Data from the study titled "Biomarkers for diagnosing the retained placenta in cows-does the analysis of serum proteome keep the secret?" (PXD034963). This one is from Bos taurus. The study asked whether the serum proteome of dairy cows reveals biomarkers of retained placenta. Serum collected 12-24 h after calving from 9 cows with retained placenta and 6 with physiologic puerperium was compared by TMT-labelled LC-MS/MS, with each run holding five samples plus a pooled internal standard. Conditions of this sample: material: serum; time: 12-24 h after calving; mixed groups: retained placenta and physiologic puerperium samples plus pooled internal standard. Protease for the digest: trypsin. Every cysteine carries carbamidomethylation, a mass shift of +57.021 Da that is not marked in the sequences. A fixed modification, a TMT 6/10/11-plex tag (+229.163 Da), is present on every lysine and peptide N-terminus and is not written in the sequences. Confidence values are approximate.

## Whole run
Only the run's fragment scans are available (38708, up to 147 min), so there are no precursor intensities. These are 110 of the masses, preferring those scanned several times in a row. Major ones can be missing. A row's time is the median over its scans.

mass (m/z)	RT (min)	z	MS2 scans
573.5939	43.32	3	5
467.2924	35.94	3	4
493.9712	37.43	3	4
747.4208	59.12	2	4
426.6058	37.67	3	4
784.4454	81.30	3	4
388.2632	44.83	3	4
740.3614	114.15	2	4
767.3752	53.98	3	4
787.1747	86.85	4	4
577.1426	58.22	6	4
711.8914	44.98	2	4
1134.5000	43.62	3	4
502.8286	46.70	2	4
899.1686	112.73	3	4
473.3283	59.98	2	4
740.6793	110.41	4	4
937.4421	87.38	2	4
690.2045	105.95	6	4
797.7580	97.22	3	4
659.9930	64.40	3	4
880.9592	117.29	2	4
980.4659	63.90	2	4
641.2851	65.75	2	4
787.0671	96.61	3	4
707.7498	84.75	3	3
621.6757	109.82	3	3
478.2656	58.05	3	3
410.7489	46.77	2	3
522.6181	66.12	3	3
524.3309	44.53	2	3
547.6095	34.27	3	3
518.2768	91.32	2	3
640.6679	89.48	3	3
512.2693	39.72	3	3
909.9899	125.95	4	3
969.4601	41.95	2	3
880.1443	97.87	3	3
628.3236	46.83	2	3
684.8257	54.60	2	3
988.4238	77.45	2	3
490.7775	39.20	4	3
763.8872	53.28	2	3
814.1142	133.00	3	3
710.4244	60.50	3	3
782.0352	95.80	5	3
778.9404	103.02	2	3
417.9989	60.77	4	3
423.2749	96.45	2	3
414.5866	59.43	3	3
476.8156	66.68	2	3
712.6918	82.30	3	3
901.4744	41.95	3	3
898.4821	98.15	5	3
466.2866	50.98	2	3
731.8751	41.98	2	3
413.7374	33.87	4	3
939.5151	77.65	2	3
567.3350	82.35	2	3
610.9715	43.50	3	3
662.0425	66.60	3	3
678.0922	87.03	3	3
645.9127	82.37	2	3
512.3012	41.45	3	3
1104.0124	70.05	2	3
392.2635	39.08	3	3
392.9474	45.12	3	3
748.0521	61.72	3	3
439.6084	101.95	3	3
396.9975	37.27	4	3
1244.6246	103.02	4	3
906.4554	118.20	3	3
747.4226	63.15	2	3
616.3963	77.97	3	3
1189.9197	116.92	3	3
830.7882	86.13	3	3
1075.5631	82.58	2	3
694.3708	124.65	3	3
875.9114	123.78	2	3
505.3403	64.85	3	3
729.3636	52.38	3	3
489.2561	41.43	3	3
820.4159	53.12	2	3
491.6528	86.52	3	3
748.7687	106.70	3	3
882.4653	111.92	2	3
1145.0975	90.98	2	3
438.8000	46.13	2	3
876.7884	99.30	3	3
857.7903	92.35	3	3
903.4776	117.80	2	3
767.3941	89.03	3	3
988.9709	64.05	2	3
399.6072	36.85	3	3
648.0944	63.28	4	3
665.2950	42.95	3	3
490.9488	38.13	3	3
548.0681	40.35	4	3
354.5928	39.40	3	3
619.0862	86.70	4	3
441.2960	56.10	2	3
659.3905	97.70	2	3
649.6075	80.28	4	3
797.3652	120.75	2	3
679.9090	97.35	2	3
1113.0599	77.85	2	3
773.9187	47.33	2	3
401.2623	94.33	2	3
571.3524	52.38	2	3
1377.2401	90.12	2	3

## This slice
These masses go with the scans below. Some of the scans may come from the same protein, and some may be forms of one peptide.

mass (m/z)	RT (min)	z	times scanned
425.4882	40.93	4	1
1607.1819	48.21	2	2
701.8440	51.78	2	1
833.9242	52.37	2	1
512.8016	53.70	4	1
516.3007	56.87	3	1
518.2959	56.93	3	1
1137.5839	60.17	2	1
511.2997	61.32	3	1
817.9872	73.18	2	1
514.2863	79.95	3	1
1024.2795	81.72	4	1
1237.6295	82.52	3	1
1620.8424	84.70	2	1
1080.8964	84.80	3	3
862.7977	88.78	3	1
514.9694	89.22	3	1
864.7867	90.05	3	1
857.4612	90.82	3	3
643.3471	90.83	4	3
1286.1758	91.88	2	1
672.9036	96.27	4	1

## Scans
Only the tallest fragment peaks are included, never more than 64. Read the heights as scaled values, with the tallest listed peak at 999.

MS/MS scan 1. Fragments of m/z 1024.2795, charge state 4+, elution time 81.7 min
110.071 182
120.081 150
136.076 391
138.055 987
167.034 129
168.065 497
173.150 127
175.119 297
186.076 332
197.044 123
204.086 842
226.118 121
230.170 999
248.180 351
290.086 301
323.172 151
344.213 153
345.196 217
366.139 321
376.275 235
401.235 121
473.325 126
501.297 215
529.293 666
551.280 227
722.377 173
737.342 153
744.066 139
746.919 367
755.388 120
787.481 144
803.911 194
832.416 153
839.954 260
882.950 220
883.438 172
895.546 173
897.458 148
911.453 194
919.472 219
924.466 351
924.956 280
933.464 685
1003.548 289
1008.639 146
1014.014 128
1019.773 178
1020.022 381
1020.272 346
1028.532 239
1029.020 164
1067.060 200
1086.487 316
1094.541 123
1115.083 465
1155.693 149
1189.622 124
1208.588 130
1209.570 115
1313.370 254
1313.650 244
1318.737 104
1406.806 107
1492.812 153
Peak assignments: 175.119 (y1); 895.546 (y5); 1008.639 (y6); 1155.693 (y7); 1492.812 (y10); 746.919 (y10^2+); 839.954 (y12^2+); 897.458 (y13^2+); 1115.083 (y17^2+); 1003.548 (y22^3+); 344.213 (b1); 401.235 (b2); 529.293 (b3); 755.388 (b5); 1086.487 (b8); 722.377 (b9^2+); 803.911 (b10^2+); 832.416 (b11^2+); 882.950 (b12^2+); 933.464 (b13^2+); 1094.541 (b16^2+); 1208.588 (b18^2+); 924.466 (b13-H2O^2+); 924.956 (b13-NH3^2+); 501.297 (a3); 1019.773 (parent-H2O^4+); 1020.022 (parent-NH3^4+); 226.118 (int(QP)); 323.172 (int(PPQ)); 551.280 (int(PPQLD)); 120.081 (immonium F); 136.076 (immonium Y); 230.170 (intact tag); 1020.272 (parent-NH3^4+ M+1)
Possible sequences:
1) NGQPESEDKYGTTPPQLDADSSYFLYSKLR 99%
From: Ig-like domain-containing protein (A0A3Q1M3L6)

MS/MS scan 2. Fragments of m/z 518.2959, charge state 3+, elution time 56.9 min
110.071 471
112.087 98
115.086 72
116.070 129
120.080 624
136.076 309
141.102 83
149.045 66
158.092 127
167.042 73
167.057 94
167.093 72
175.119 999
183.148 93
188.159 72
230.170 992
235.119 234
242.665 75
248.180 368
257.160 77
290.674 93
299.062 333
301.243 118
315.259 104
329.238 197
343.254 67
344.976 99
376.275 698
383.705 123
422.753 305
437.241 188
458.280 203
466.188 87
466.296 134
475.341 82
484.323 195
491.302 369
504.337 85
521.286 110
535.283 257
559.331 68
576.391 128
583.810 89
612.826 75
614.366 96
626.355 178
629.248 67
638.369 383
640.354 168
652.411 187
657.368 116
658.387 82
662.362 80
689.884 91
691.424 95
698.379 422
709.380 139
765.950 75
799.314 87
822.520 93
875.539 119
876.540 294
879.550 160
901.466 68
Peak assignments: no assignments
Possible sequences: not identified

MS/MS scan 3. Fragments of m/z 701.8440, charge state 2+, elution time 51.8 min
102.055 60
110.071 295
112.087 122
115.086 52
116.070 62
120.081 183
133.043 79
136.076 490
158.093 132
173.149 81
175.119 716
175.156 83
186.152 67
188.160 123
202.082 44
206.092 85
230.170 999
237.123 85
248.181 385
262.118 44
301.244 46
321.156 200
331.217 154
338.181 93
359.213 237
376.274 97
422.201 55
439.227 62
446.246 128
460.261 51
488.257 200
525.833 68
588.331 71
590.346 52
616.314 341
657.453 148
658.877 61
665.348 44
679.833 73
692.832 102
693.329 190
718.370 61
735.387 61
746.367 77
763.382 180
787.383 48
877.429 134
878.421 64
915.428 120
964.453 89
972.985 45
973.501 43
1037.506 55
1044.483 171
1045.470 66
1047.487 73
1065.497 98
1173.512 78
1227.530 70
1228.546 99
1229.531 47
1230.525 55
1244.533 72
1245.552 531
Peak assignments: 175.119 (y1); 338.181 (y2); 439.227 (y3); 787.383 (y6); 915.428 (y7); 1044.483 (y8); 359.213 (b1); 488.257 (b2); 616.314 (b3); 763.382 (b4); 877.429 (b5); 964.453 (b6); 1065.497 (b7); 1228.546 (b8); 158.093 (y1-NH3); 321.156 (y2-NH3); 422.201 (y3-NH3); 746.367 (b4-NH3); 1047.487 (b7-H2O); 331.217 (a1); 460.261 (a2); 588.331 (a3); 735.387 (a4); 1037.506 (a7); 692.832 (parent-H2O^2+); 693.329 (parent-NH3^2+); 202.082 (int(NS)); 262.118 (int(FN)); 102.055 (immonium E); 112.087 (immonium R-NH3); 120.081 (immonium F); 136.076 (immonium Y); 230.170 (intact tag)
Possible sequences:
1) EEQFNSTYR 99%
From: Ig-like domain-containing protein (A0A3Q1M3L6)

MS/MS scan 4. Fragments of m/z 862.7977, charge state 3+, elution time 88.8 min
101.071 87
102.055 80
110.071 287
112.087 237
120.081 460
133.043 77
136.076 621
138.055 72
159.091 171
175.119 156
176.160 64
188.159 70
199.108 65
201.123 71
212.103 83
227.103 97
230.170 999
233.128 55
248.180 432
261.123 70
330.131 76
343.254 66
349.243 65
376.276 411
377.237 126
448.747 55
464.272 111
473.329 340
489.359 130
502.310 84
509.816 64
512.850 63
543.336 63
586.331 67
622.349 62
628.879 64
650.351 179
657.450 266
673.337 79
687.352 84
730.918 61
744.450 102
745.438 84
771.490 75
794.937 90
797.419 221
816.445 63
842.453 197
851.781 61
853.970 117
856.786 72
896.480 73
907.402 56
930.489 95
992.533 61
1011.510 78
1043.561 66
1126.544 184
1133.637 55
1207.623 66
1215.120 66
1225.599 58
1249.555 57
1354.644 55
Peak assignments: 175.119 (y1); 1133.637 (y8); 730.918 (y11^2+); 377.237 (b1); 464.272 (b2); 650.351 (b3); 797.419 (b4); 896.480 (b5); 1011.510 (b6); 1126.544 (b7); 1225.599 (b8); 1354.644 (b9); 136.076 (y2-NH3^2+); 349.243 (a1); 622.349 (a3); 856.786 (parent-H2O^3+); 330.131 (int(VDD)); 102.055 (immonium E); 112.087 (immonium R-NH3); 120.081 (immonium F); 159.091 (immonium W); 230.170 (intact tag)
Possible sequences:
1) FSWFVDDVEVNTATTKP[Oxidation]R 35%
2) none of these 65%
From: Ig-like domain-containing protein (A0A3Q1M3L6), if the peptide is right

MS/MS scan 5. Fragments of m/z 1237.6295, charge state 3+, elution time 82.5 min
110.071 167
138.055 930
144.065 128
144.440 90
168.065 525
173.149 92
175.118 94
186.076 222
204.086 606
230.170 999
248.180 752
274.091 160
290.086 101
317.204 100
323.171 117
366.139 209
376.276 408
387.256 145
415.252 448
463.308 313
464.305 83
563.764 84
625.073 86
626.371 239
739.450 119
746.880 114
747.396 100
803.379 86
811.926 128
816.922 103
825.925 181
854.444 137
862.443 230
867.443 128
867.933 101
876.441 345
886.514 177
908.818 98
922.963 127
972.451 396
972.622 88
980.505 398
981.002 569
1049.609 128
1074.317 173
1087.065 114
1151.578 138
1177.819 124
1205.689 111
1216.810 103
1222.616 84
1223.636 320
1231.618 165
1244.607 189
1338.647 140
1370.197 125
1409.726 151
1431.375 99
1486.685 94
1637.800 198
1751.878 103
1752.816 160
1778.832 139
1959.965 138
Peak assignments: 376.276 (y1); 463.308 (y2); 626.371 (y3); 739.450 (y4); 886.514 (y5); 1223.636 (y8); 1338.647 (y9); 1409.726 (y10); 1637.800 (y12); 1959.965 (y15); 980.505 (y15^2+); 1370.197 (y20^2+); 415.252 (b2); 972.451 (b7); 746.880 (b9^2+); 825.925 (b11^2+); 1751.878 (b12); 876.441 (b12^2+); 1151.578 (b17^2+); 1244.607 (b19^2+); 1486.685 (b23^2+); 922.963 (y14-H2O^2+); 816.922 (b11-H2O^2+); 867.443 (b12-H2O^2+); 867.933 (b12-NH3^2+); 387.256 (a2); 1231.618 (parent-H2O^3+); 323.171 (int(PPQ)); 230.170 (intact tag); 981.002 (y15^2+ M+1)
Possible sequences:
1) GQPESEDKYGTTPPQLDADSSYFLYSK 99%
From: Ig-like domain-containing protein (A0A3Q1M3L6)

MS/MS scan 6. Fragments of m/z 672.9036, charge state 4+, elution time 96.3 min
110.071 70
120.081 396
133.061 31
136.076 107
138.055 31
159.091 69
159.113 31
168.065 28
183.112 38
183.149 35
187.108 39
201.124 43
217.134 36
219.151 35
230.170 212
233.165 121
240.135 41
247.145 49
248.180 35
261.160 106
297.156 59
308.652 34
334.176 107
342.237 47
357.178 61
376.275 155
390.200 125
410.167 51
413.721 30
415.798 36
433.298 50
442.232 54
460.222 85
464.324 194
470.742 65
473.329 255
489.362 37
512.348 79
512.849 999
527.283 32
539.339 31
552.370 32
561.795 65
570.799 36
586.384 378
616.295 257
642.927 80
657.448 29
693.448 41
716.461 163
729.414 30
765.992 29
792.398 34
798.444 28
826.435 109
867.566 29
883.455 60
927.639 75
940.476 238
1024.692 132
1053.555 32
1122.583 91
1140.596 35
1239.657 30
Peak assignments: 376.275 (y1); 473.329 (y2); 415.798 (y3^2+); 927.639 (y4); 464.324 (y4^2+); 1024.692 (y5); 512.849 (y5^2+); 342.237 (y5^3+); 586.384 (y6^2+); 642.927 (y7^2+); 716.461 (y8^2+); 765.992 (y9^2+); 159.113 (int(SV-CO)); 187.108 (int(SV)); 219.151 (int(VF-CO)); 233.165 (int(FI-CO)); 247.145 (int(VF)); 261.160 (int(FI)); 334.176 (int(SVF)); 552.370 (int(PPK)); 120.081 (immonium F); 230.170 (intact tag)
Possible sequences:
1) PPPELPGGPSVFIFPPKPK 90%
From: Ig-like domain-containing protein (A0A3Q1M3L6)

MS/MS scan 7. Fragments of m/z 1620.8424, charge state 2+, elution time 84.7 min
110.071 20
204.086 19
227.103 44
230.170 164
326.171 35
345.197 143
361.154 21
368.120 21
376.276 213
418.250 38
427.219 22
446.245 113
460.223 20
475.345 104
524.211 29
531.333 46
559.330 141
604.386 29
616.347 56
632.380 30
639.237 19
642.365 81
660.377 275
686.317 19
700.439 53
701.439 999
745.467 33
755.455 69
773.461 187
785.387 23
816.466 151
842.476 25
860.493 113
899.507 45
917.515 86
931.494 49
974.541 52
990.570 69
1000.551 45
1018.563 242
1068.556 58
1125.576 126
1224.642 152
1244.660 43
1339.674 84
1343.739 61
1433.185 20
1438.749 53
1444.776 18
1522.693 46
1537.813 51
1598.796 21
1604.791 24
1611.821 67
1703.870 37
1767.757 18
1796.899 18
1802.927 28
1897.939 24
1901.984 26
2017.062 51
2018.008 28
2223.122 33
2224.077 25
Peak assignments: 376.276 (y1); 475.345 (y2); 604.386 (y3); 701.439 (y4); 816.466 (y5); 931.494 (y6); 1068.556 (y7); 1125.576 (y8); 1224.642 (y9); 1339.674 (y10); 1438.749 (y11); 1537.813 (y12); 1796.899 (y14); 1897.939 (y15); 2223.122 (y18); 345.197 (b1); 446.245 (b2); 559.330 (b3); 660.377 (b4); 773.461 (b5); 860.493 (b6); 917.515 (b7); 1018.563 (b8); 1244.660 (b10); 1444.776 (b12); 1604.791 (b13); 1703.870 (b14); 1802.927 (b15); 642.365 (b4-H2O); 755.455 (b5-H2O); 842.476 (b6-H2O); 899.507 (b7-H2O); 1000.551 (b8-H2O); 418.250 (a2); 531.333 (a3); 632.380 (a4); 745.467 (a5); 990.570 (a8); 227.103 (int(PE)); 326.171 (int(PEV)); 361.154 (int(VTC)); 368.120 (int(HDD)); 427.219 (int(TPEV)); 460.223 (int(VTCV)); 686.317 (int(PEVTCV)); 110.071 (immonium H); 230.170 (intact tag)
Possible sequences:
1) DTLTISGTPEVTCVVVDVGHDDPEVK 99%
From: Ig-like domain-containing protein (A0A3Q1M3L6)

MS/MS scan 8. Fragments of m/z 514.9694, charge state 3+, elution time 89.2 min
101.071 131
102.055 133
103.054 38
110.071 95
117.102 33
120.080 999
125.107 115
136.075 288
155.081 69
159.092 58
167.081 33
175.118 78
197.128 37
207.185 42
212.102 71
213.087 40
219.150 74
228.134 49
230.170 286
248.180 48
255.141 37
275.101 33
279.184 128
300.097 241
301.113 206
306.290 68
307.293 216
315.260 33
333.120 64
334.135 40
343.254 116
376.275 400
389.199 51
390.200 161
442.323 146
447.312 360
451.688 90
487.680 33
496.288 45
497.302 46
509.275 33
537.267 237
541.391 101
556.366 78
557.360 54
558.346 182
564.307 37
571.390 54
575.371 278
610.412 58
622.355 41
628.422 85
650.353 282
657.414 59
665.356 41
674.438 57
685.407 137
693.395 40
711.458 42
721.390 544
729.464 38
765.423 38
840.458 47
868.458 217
Peak assignments: 376.275 (y1); 447.312 (y2); 575.371 (y3); 674.438 (y4); 390.200 (b1); 537.267 (b2); 650.353 (b3); 721.390 (b4); 868.458 (b5); 557.360 (y3-H2O); 558.346 (y3-NH3); 657.414 (y4-NH3); 509.275 (a2); 622.355 (a3); 693.395 (a4); 840.458 (a5); 228.134 (int(VQ)); 101.071 (immonium Q); 120.080 (immonium F); 230.170 (intact tag)
Possible sequences:
1) CFLAFVQAK selected as M+1 99%
From: Tetranectin (CLEC3B, Q2KIS7)

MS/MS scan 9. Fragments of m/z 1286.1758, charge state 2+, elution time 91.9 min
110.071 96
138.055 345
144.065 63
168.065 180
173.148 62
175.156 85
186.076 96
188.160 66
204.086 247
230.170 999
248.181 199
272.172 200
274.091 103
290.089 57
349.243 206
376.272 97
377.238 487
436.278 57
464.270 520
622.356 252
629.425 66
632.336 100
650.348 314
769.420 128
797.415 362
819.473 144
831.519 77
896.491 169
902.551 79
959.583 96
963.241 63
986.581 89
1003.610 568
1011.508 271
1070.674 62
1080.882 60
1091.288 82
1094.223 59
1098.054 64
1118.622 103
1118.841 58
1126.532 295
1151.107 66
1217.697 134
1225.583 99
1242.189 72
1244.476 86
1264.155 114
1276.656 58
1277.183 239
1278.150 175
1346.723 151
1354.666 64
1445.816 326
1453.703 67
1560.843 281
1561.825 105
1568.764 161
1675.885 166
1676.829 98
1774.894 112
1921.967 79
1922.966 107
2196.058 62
Peak assignments: 272.172 (y2); 629.425 (y3); 831.519 (y5); 902.551 (y6); 1003.610 (y7); 1118.622 (y8); 1217.697 (y9); 1346.723 (y10); 1445.816 (y11); 1560.843 (y12); 1675.885 (y13); 1098.054 (y17^2+); 377.238 (b1); 464.270 (b2); 650.348 (b3); 797.415 (b4); 896.491 (b5); 1011.508 (b6); 1126.532 (b7); 1354.666 (b9); 1453.703 (b10); 1568.764 (b11); 986.581 (y7-NH3); 632.336 (b3-H2O); 349.243 (a1); 436.278 (a2); 622.356 (a3); 769.420 (a4); 1277.183 (parent-H2O^2+); 230.170 (intact tag)
Possible sequences:
1) FSWFVDDVEVN[Deamidated]TATTKPR 99%
From: Ig-like domain-containing protein (A0A3Q1M3L6)

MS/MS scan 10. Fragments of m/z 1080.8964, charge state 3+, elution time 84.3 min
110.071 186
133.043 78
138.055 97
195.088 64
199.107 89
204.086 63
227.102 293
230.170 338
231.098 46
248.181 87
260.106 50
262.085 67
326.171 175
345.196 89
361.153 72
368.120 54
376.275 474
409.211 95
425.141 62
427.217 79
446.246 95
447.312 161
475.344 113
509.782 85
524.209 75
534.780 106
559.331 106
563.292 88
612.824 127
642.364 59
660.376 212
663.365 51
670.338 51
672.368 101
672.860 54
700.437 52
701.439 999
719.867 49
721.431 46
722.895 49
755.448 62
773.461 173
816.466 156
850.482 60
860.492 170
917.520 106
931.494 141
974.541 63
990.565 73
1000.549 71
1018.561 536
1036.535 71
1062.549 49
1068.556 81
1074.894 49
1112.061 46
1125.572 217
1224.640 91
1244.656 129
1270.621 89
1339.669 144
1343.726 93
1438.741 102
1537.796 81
Same neutral mass as scan 7, at another charge and at about the same time. Shared peaks include that scan's y5, y6, y7, y8, y9, y10, y11 and y12.
Peak assignments: 376.275 (y1); 475.344 (y2); 701.439 (y4); 816.466 (y5); 931.494 (y6); 1068.556 (y7); 534.780 (y7^2+); 1125.572 (y8); 563.292 (y8^2+); 1224.640 (y9); 612.824 (y9^2+); 1339.669 (y10); 670.338 (y10^2+); 1438.741 (y11); 719.867 (y11^2+); 1537.796 (y12); 1112.061 (y18^2+); 345.196 (b1); 446.246 (b2); 559.331 (b3); 660.376 (b4); 773.461 (b5); 860.492 (b6); 917.520 (b7); 1018.561 (b8); 1244.656 (b10); 1343.726 (b11); 1270.621 (b22^2+); 642.364 (b4-H2O); 755.448 (b5-H2O); 1000.549 (b8-H2O); 990.565 (a8); 1074.894 (parent-H2O^3+); 195.088 (int(GH)); 199.107 (int(TP)); 227.102 (int(PE)); 260.106 (int(CV)); 262.085 (int(TC)); 326.171 (int(PEV)); 361.153 (int(VTC)); 368.120 (int(HDD)); 425.141 (int(GHDD)); 427.217 (int(TPEV)); 110.071 (immonium H); 133.043 (immonium C(cam)); 230.170 (intact tag)
Possible sequences:
1) DTLTISGTPEVTCVVVDVGHDDPEVK 99%
From: Ig-like domain-containing protein (A0A3Q1M3L6)

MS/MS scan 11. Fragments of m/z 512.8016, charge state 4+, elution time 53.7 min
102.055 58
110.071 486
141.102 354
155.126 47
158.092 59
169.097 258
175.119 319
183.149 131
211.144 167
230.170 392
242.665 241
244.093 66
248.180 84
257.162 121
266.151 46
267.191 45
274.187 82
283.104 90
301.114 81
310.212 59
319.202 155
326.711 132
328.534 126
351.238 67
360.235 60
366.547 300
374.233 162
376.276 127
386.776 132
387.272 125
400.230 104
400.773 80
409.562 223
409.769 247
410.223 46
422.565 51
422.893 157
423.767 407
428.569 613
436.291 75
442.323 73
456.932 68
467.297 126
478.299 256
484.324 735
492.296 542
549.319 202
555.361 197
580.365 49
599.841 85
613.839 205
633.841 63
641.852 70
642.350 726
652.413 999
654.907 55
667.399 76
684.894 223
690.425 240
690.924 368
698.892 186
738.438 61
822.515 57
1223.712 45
Peak assignments: 175.119 (y1); 274.187 (y2); 387.272 (y3); 484.324 (y4); 242.665 (y4^2+); 555.361 (y5); 652.413 (y6); 326.711 (y6^2+); 822.515 (y8); 374.233 (b2^2+); 423.767 (b3^2+); 492.296 (b4^2+); 328.534 (b4^3+); 549.319 (b5^2+); 366.547 (b5^3+); 613.839 (b6^2+); 409.562 (b6^3+); 642.350 (b7^2+); 428.569 (b7^3+); 698.892 (b8^2+); 158.092 (y1-NH3); 257.162 (y2-NH3); 467.297 (y4-NH3); 633.841 (b7-NH3^2+); 141.102 (int(PA-CO)); 169.097 (int(PA)); 183.149 (int(LP-CO)); 211.144 (int(LP)); 244.093 (int(NE)); 266.151 (int(PAP)); 283.104 (int(NEG-H2O)); 301.114 (int(NEG)); 310.212 (int(PIV)); 478.299 (int(PAPIV)); 102.055 (immonium E); 110.071 (immonium H); 230.170 (intact tag)
Possible sequences:
1) CKVHNEGLPAPIVR 99%
From: Ig-like domain-containing protein (A0A3Q1M3L6)

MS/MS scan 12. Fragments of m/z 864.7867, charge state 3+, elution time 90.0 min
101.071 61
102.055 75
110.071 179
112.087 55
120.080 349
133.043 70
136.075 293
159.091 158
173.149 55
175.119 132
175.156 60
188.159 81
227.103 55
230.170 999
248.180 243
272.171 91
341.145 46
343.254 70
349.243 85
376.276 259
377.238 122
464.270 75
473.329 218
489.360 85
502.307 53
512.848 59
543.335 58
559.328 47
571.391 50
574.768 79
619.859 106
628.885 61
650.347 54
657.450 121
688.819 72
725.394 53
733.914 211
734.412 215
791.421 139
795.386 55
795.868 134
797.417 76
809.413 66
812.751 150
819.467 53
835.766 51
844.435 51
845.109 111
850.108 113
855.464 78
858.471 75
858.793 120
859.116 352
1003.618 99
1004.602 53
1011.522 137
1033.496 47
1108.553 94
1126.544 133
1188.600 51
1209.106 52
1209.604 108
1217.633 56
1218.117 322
Compared with scan 9, the neutral mass is about 21.00 Da heavier. Recurring here: that scan's b1, b2, b3, b4, b6, b7, y2 and y7. Moved by the same mass, divided by the ion's charge: scan 9's y17^2+ to 1108.553.
Peak assignments: 175.119 (y1); 272.171 (y2); 1003.618 (y7); 502.307 (y7^2+); 559.328 (y8^2+); 733.914 (y11^2+); 791.421 (y12^2+); 1108.553 (y17^2+); 377.238 (b1); 464.270 (b2); 650.347 (b3); 797.417 (b4); 1011.522 (b6); 1126.544 (b7); 1209.604 (b17^2+); 725.394 (y11-NH3^2+); 349.243 (a1); 858.793 (parent-H2O^3+); 859.116 (parent-NH3^3+); 112.087 (immonium R-NH3); 120.080 (immonium F); 159.091 (immonium W); 230.170 (intact tag); 734.412 (y11^2+ M+1)
Possible sequences:
1) FSWFVDDVEVNTATTKPR with a sodium ion in place of a proton (+21.982 Da); the site is not settled 90%
From: Ig-like domain-containing protein (A0A3Q1M3L6)

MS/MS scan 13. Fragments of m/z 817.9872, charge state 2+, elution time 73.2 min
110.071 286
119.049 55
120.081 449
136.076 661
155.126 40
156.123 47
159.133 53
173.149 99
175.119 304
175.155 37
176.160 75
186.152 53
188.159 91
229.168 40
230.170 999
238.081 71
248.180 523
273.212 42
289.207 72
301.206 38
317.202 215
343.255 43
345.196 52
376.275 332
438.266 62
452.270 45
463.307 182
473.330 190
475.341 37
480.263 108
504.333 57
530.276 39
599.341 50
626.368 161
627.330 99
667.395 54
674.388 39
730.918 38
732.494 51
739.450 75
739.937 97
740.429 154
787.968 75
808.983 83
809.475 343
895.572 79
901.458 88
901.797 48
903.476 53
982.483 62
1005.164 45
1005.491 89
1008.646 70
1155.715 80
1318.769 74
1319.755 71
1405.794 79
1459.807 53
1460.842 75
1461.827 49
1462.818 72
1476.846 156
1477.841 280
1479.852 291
Compared with scan 1, this peptide measures about 2459.13 Da lighter. The peaks in common include that scan's y1, y6 and y7.
Peak assignments: 175.119 (y1); 732.494 (y4); 895.572 (y5); 1008.646 (y6); 1155.715 (y7); 1318.769 (y8); 317.202 (b1); 480.263 (b2); 627.330 (b3); 740.429 (b4); 903.476 (b5); 674.388 (b7^2+); 1460.842 (b8); 730.918 (b8^2+); 289.207 (a1); 452.270 (a2); 599.341 (a3); 808.983 (parent-H2O^2+); 809.475 (parent-NH3^2+); 120.081 (immonium F); 136.076 (immonium Y); 230.170 (intact tag)
Possible sequences:
1) SYFLYSKLR 99%
From: Ig-like domain-containing protein (A0A3Q1M3L6)

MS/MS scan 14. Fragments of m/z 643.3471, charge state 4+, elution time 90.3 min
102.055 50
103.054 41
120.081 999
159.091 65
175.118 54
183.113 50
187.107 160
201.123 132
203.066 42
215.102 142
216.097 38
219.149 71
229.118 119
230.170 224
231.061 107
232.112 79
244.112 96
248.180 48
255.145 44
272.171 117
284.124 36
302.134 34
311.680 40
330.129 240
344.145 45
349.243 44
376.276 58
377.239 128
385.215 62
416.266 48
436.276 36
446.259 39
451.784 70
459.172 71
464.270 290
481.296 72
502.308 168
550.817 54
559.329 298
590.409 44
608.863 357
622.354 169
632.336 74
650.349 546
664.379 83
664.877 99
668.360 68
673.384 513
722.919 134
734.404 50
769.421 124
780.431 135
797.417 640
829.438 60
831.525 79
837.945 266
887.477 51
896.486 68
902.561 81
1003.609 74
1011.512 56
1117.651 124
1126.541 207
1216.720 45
Against scan 9, the neutral mass is about 0.98 Da lighter. Shared peaks include that scan's b4, b5, b6, b7, y2, y5, y6 and y7. Moved by the same mass: that scan's y8 to 1117.651, y9 to 1216.720.
Peak assignments: 175.118 (y1); 272.171 (y2); 831.525 (y5); 416.266 (y5^2+); 902.561 (y6); 451.784 (y6^2+); 1003.609 (y7); 502.308 (y7^2+); 1117.651 (y8); 559.329 (y8^2+); 1216.720 (y9); 608.863 (y9^2+); 673.384 (y10^2+); 722.919 (y11^2+); 780.431 (y12^2+); 837.945 (y13^2+); 887.477 (y14^2+); 377.239 (b1); 464.270 (b2); 650.349 (b3); 797.417 (b4); 896.486 (b5); 1011.512 (b6); 1126.541 (b7); 255.145 (y2-NH3); 550.817 (y8-NH3^2+); 664.379 (y10-H2O^2+); 664.877 (y10-NH3^2+); 829.438 (y13-NH3^2+); 446.259 (b2-H2O); 632.336 (b3-H2O); 349.243 (a1); 436.276 (a2); 622.354 (a3); 769.421 (a4); 187.107 (int(VD-CO)); 201.123 (int(VE-CO)); 203.066 (int(DD-CO)); 215.102 (int(VD)); 216.097 (int(NT)); 229.118 (int(VE)); 231.061 (int(DD)); 330.129 (int(VDD)); 344.145 (int(DVE)); 459.172 (int(DDVE)); 102.055 (immonium E); 120.081 (immonium F); 159.091 (immonium W); 230.170 (intact tag)
Possible sequences:
1) FSWFVDDVEVNTATTKPR 99%
From: Ig-like domain-containing protein (A0A3Q1M3L6)

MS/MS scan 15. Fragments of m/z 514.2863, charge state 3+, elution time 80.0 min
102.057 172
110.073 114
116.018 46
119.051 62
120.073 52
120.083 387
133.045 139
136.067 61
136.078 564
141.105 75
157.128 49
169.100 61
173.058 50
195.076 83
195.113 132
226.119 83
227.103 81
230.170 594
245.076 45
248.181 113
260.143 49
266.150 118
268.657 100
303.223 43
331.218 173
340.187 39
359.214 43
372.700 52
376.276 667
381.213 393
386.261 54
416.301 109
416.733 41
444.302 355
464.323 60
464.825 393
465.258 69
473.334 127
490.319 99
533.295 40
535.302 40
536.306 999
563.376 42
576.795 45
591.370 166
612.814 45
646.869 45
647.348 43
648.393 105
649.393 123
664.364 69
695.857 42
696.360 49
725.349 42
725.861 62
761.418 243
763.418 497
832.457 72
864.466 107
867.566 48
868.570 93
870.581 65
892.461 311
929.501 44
Peak assignments: 376.276 (y1); 536.306 (y2); 268.657 (y2^2+); 649.393 (y3); 763.418 (b5); 892.461 (b6); 260.143 (y2-NH3^2+); 864.466 (a6); 136.078 (immonium Y); 230.170 (intact tag)
Possible sequences:
1) YEAAVELCK 55%
2) none of these 45%
From: Zinc finger C3H1-type containing (ZFC3H1, E1BIV7), if the peptide is right

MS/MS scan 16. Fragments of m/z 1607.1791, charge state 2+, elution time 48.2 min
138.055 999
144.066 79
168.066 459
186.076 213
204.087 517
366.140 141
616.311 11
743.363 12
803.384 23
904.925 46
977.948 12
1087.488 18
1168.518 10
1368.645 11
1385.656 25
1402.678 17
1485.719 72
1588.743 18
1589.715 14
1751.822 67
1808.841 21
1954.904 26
Peak assignments: no assignments
Possible sequences: unassigned

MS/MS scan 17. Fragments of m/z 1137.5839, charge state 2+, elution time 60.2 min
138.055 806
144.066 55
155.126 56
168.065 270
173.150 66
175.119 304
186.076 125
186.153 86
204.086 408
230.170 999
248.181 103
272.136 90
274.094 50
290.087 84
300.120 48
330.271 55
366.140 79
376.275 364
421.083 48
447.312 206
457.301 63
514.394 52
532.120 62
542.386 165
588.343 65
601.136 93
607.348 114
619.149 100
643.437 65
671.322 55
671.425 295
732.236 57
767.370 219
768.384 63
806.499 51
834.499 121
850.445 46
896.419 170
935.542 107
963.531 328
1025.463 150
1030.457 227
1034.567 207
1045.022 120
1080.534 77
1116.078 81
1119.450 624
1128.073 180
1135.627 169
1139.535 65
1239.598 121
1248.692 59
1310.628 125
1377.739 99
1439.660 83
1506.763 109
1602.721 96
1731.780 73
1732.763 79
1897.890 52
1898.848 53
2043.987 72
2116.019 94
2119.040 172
Peak assignments: no assignments
Possible sequences: no confident match

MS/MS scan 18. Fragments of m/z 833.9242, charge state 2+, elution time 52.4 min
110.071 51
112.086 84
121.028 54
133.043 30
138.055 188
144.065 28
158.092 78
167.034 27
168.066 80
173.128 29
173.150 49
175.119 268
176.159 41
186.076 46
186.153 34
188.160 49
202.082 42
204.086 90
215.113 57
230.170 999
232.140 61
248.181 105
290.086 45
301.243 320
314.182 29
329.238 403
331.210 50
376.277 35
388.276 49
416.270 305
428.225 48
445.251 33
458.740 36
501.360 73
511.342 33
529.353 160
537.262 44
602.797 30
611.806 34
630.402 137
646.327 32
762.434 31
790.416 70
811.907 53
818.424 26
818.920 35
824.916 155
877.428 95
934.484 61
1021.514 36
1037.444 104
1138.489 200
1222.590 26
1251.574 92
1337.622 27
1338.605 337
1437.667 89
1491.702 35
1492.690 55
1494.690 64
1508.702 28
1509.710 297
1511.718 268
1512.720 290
Peak assignments: 175.119 (y1); 232.140 (y2); 331.210 (y3); 445.251 (y4); 646.327 (y6); 1037.444 (y10); 1138.489 (y11); 1251.574 (y12); 1338.605 (y13); 329.238 (b1); 416.270 (b2); 529.353 (b3); 630.402 (b4); 934.484 (b7); 1021.514 (b8); 1222.590 (b10); 158.092 (y1-NH3); 215.113 (y2-NH3); 314.182 (y3-NH3); 428.225 (y4-NH3); 511.342 (b3-H2O); 301.243 (a1); 388.276 (a2); 501.360 (a3); 824.916 (parent-H2O^2+); 202.082 (int(SN)); 112.086 (immonium R-NH3); 133.043 (immonium C(cam)); 230.170 (intact tag)
Possible sequences:
1) VSITCSGSSNNVGR 75%
2) none of these 25%

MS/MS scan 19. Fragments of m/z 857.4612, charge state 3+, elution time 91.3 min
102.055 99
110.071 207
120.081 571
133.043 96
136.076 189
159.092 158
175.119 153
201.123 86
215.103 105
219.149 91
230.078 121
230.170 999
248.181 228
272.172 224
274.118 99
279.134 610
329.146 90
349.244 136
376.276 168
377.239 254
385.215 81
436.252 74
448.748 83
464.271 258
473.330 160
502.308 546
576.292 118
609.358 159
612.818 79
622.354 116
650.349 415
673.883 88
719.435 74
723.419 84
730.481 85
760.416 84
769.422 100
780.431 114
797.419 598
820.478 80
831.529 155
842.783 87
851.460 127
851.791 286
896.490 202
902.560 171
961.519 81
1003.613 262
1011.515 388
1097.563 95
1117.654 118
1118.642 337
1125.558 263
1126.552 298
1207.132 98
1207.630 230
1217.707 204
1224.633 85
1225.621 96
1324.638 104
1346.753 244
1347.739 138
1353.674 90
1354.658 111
Same neutral mass as scan 14, at another charge. The peaks in common include scan 14's y1, y2, y5, y6, y7, y7^2+, y8 and y12^2+.
Peak assignments: 175.119 (y1); 272.172 (y2); 730.481 (y4); 831.529 (y5); 902.560 (y6); 1003.613 (y7); 502.308 (y7^2+); 1117.654 (y8); 780.431 (y12^2+); 1097.563 (y17^2+); 377.239 (b1); 464.271 (b2); 650.349 (b3); 797.419 (b4); 896.490 (b5); 1011.515 (b6); 1126.552 (b7); 1225.621 (b8); 1354.658 (b9); 349.244 (a1); 622.354 (a3); 769.422 (a4); 851.460 (parent-H2O^3+); 851.791 (parent-NH3^3+); 215.103 (int(VD)); 274.118 (int(SW)); 102.055 (immonium E); 120.081 (immonium F); 159.092 (immonium W); 230.170 (intact tag)
Possible sequences:
1) FSWFVDDVEVNTATTKPR 99%
From: Ig-like domain-containing protein (A0A3Q1M3L6)

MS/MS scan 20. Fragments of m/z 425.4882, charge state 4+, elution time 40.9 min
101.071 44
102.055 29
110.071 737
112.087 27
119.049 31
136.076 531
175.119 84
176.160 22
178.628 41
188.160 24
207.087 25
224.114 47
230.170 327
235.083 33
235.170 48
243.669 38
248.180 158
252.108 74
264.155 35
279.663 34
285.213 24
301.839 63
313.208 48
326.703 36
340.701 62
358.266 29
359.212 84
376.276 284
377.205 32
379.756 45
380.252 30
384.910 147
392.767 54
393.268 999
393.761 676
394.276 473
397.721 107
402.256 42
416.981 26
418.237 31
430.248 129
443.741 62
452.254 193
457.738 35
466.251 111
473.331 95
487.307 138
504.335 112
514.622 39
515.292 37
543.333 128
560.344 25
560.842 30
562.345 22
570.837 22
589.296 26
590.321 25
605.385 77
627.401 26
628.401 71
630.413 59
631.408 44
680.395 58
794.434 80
Peak assignments: 376.276 (y1); 504.335 (y2); 605.385 (y3); 359.212 (b1); 430.248 (b2); 543.333 (b3); 680.395 (b4); 340.701 (b4^2+); 794.434 (b5); 397.721 (b5^2+); 466.251 (b6^2+); 358.266 (y1-H2O); 487.307 (y2-NH3); 457.738 (b6-NH3^2+); 589.296 (b8-H2O^2+); 402.256 (a2); 101.071 (immonium Q); 102.055 (immonium E); 110.071 (immonium H); 136.076 (immonium Y); 230.170 (intact tag)
Possible sequences:
1) EALHNHYTQK 99%
From: Ig-like domain-containing protein (A0A3Q1M3L6)

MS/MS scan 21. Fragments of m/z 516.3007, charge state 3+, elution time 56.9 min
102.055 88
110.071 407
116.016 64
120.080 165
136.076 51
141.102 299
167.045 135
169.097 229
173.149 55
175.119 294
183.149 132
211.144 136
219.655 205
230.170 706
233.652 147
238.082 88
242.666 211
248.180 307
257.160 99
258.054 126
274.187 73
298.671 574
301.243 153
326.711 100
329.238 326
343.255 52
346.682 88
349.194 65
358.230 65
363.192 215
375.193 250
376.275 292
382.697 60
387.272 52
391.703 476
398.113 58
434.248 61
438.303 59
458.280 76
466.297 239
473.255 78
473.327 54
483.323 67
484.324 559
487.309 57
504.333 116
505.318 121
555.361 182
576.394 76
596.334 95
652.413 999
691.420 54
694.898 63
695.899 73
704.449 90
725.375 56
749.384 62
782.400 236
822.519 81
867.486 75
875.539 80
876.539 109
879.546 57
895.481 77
Peak assignments: no assignments
Possible sequences: unassigned

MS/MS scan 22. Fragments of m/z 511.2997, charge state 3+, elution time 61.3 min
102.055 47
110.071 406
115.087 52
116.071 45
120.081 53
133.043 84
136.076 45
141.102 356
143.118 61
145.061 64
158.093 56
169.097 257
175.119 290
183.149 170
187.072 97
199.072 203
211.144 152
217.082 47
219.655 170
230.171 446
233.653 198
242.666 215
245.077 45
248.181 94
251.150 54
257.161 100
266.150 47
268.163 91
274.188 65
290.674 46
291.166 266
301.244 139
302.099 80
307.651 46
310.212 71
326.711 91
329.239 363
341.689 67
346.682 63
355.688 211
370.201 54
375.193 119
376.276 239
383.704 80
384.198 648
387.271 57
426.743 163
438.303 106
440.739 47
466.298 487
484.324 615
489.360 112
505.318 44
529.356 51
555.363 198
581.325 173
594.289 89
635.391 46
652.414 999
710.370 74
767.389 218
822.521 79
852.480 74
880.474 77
Relative to scan 11, this peptide measures about 516.30 Da lighter. Recurring here: scan 11's y2, y3, y4, y4^2+, y5, y6, y6^2+ and y8. Moved by the same mass, divided by the ion's charge: scan 11's b5^2+ to 291.166 (b3^2+ here), b6^2+ to 355.688 (b4^2+ here), b7^2+ to 384.198 (b5^2+ here), b8^2+ to 440.739 (b6^2+ here).
Peak assignments: 175.119 (y1); 274.188 (y2); 387.271 (y3); 484.324 (y4); 242.666 (y4^2+); 555.363 (y5); 652.414 (y6); 326.711 (y6^2+); 822.521 (y8); 329.239 (b1); 466.298 (b2); 233.653 (b2^2+); 581.325 (b3); 291.166 (b3^2+); 710.370 (b4); 355.688 (b4^2+); 767.389 (b5); 384.198 (b5^2+); 880.474 (b6); 440.739 (b6^2+); 158.093 (y1-NH3); 257.161 (y2-NH3); 635.391 (y6-NH3); 346.682 (b4-H2O^2+); 375.193 (b5-H2O^2+); 301.244 (a1); 438.303 (a2); 852.480 (a6); 141.102 (int(PA-CO)); 169.097 (int(PA)); 183.149 (int(LP-CO)); 187.072 (int(EG)); 211.144 (int(LP)); 217.082 (int(N[Deamidated]E-CO)); 245.077 (int(N[Deamidated]E)); 266.150 (int(PAP)); 302.099 (int(N[Deamidated]EG)); 310.212 (int(PIV)); 102.055 (immonium E); 110.071 (immonium H); 230.171 (intact tag)
Possible sequences:
1) VHN[Deamidated]EGLPAPIVR 99%
From: Ig-like domain-containing protein (A0A3Q1M3L6)

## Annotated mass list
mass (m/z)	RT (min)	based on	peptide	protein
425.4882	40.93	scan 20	EALHNHYTQK	Ig-like domain-containing protein (A0A3Q1M3L6)
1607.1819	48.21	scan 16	unassigned	-
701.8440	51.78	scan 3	EEQFNSTYR	Ig-like domain-containing protein (A0A3Q1M3L6)
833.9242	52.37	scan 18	VSITCSGSSNNVGR (uncertain)	-
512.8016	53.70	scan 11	CKVHNEGLPAPIVR	Ig-like domain-containing protein (A0A3Q1M3L6)
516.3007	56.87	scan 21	unassigned	-
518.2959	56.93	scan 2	unassigned	-
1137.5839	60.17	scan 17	unassigned	-
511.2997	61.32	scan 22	VHN[Deamidated]EGLPAPIVR	Ig-like domain-containing protein (A0A3Q1M3L6)
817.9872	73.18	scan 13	SYFLYSKLR	Ig-like domain-containing protein (A0A3Q1M3L6)
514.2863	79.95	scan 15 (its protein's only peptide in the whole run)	YEAAVELCK (uncertain)	ZFC3H1, if the peptide is right (rests on one peptide)
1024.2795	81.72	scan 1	NGQPESEDKYGTTPPQLDADSSYFLYSKLR	Ig-like domain-containing protein (A0A3Q1M3L6)
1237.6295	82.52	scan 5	GQPESEDKYGTTPPQLDADSSYFLYSK	Ig-like domain-containing protein (A0A3Q1M3L6)
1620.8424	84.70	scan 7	DTLTISGTPEVTCVVVDVGHDDPEVK	Ig-like domain-containing protein (A0A3Q1M3L6)
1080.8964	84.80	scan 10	DTLTISGTPEVTCVVVDVGHDDPEVK	Ig-like domain-containing protein (A0A3Q1M3L6)
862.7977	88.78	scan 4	FSWFVDDVEVNTATTKP[Oxidation]R (only a guess)	Ig-like domain-containing protein (A0A3Q1M3L6), if the peptide is right
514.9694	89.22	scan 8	CFLAFVQAK selected as M+1	CLEC3B
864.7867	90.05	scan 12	FSWFVDDVEVNTATTKPR + a sodium ion in place of a proton (+21.982 Da) (site open)	Ig-like domain-containing protein (A0A3Q1M3L6)
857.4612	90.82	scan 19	FSWFVDDVEVNTATTKPR	Ig-like domain-containing protein (A0A3Q1M3L6)
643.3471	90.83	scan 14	FSWFVDDVEVNTATTKPR	Ig-like domain-containing protein (A0A3Q1M3L6)
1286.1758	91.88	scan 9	FSWFVDDVEVN[Deamidated]TATTKPR	Ig-like domain-containing protein (A0A3Q1M3L6)
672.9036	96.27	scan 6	PPPELPGGPSVFIFPPKPK	Ig-like domain-containing protein (A0A3Q1M3L6)

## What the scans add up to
- Scans 1, 3, 5, 6, 7, 9, 10, 11, 12, 13, 14, 19, 20 and 22: 10 peptides of Ig-like domain-containing protein (A0A3Q1M3L6). These scans cover residues 136-207, 227-240, 290-319 and 338-347 of its 425 residues. Scan 4 may belong here too.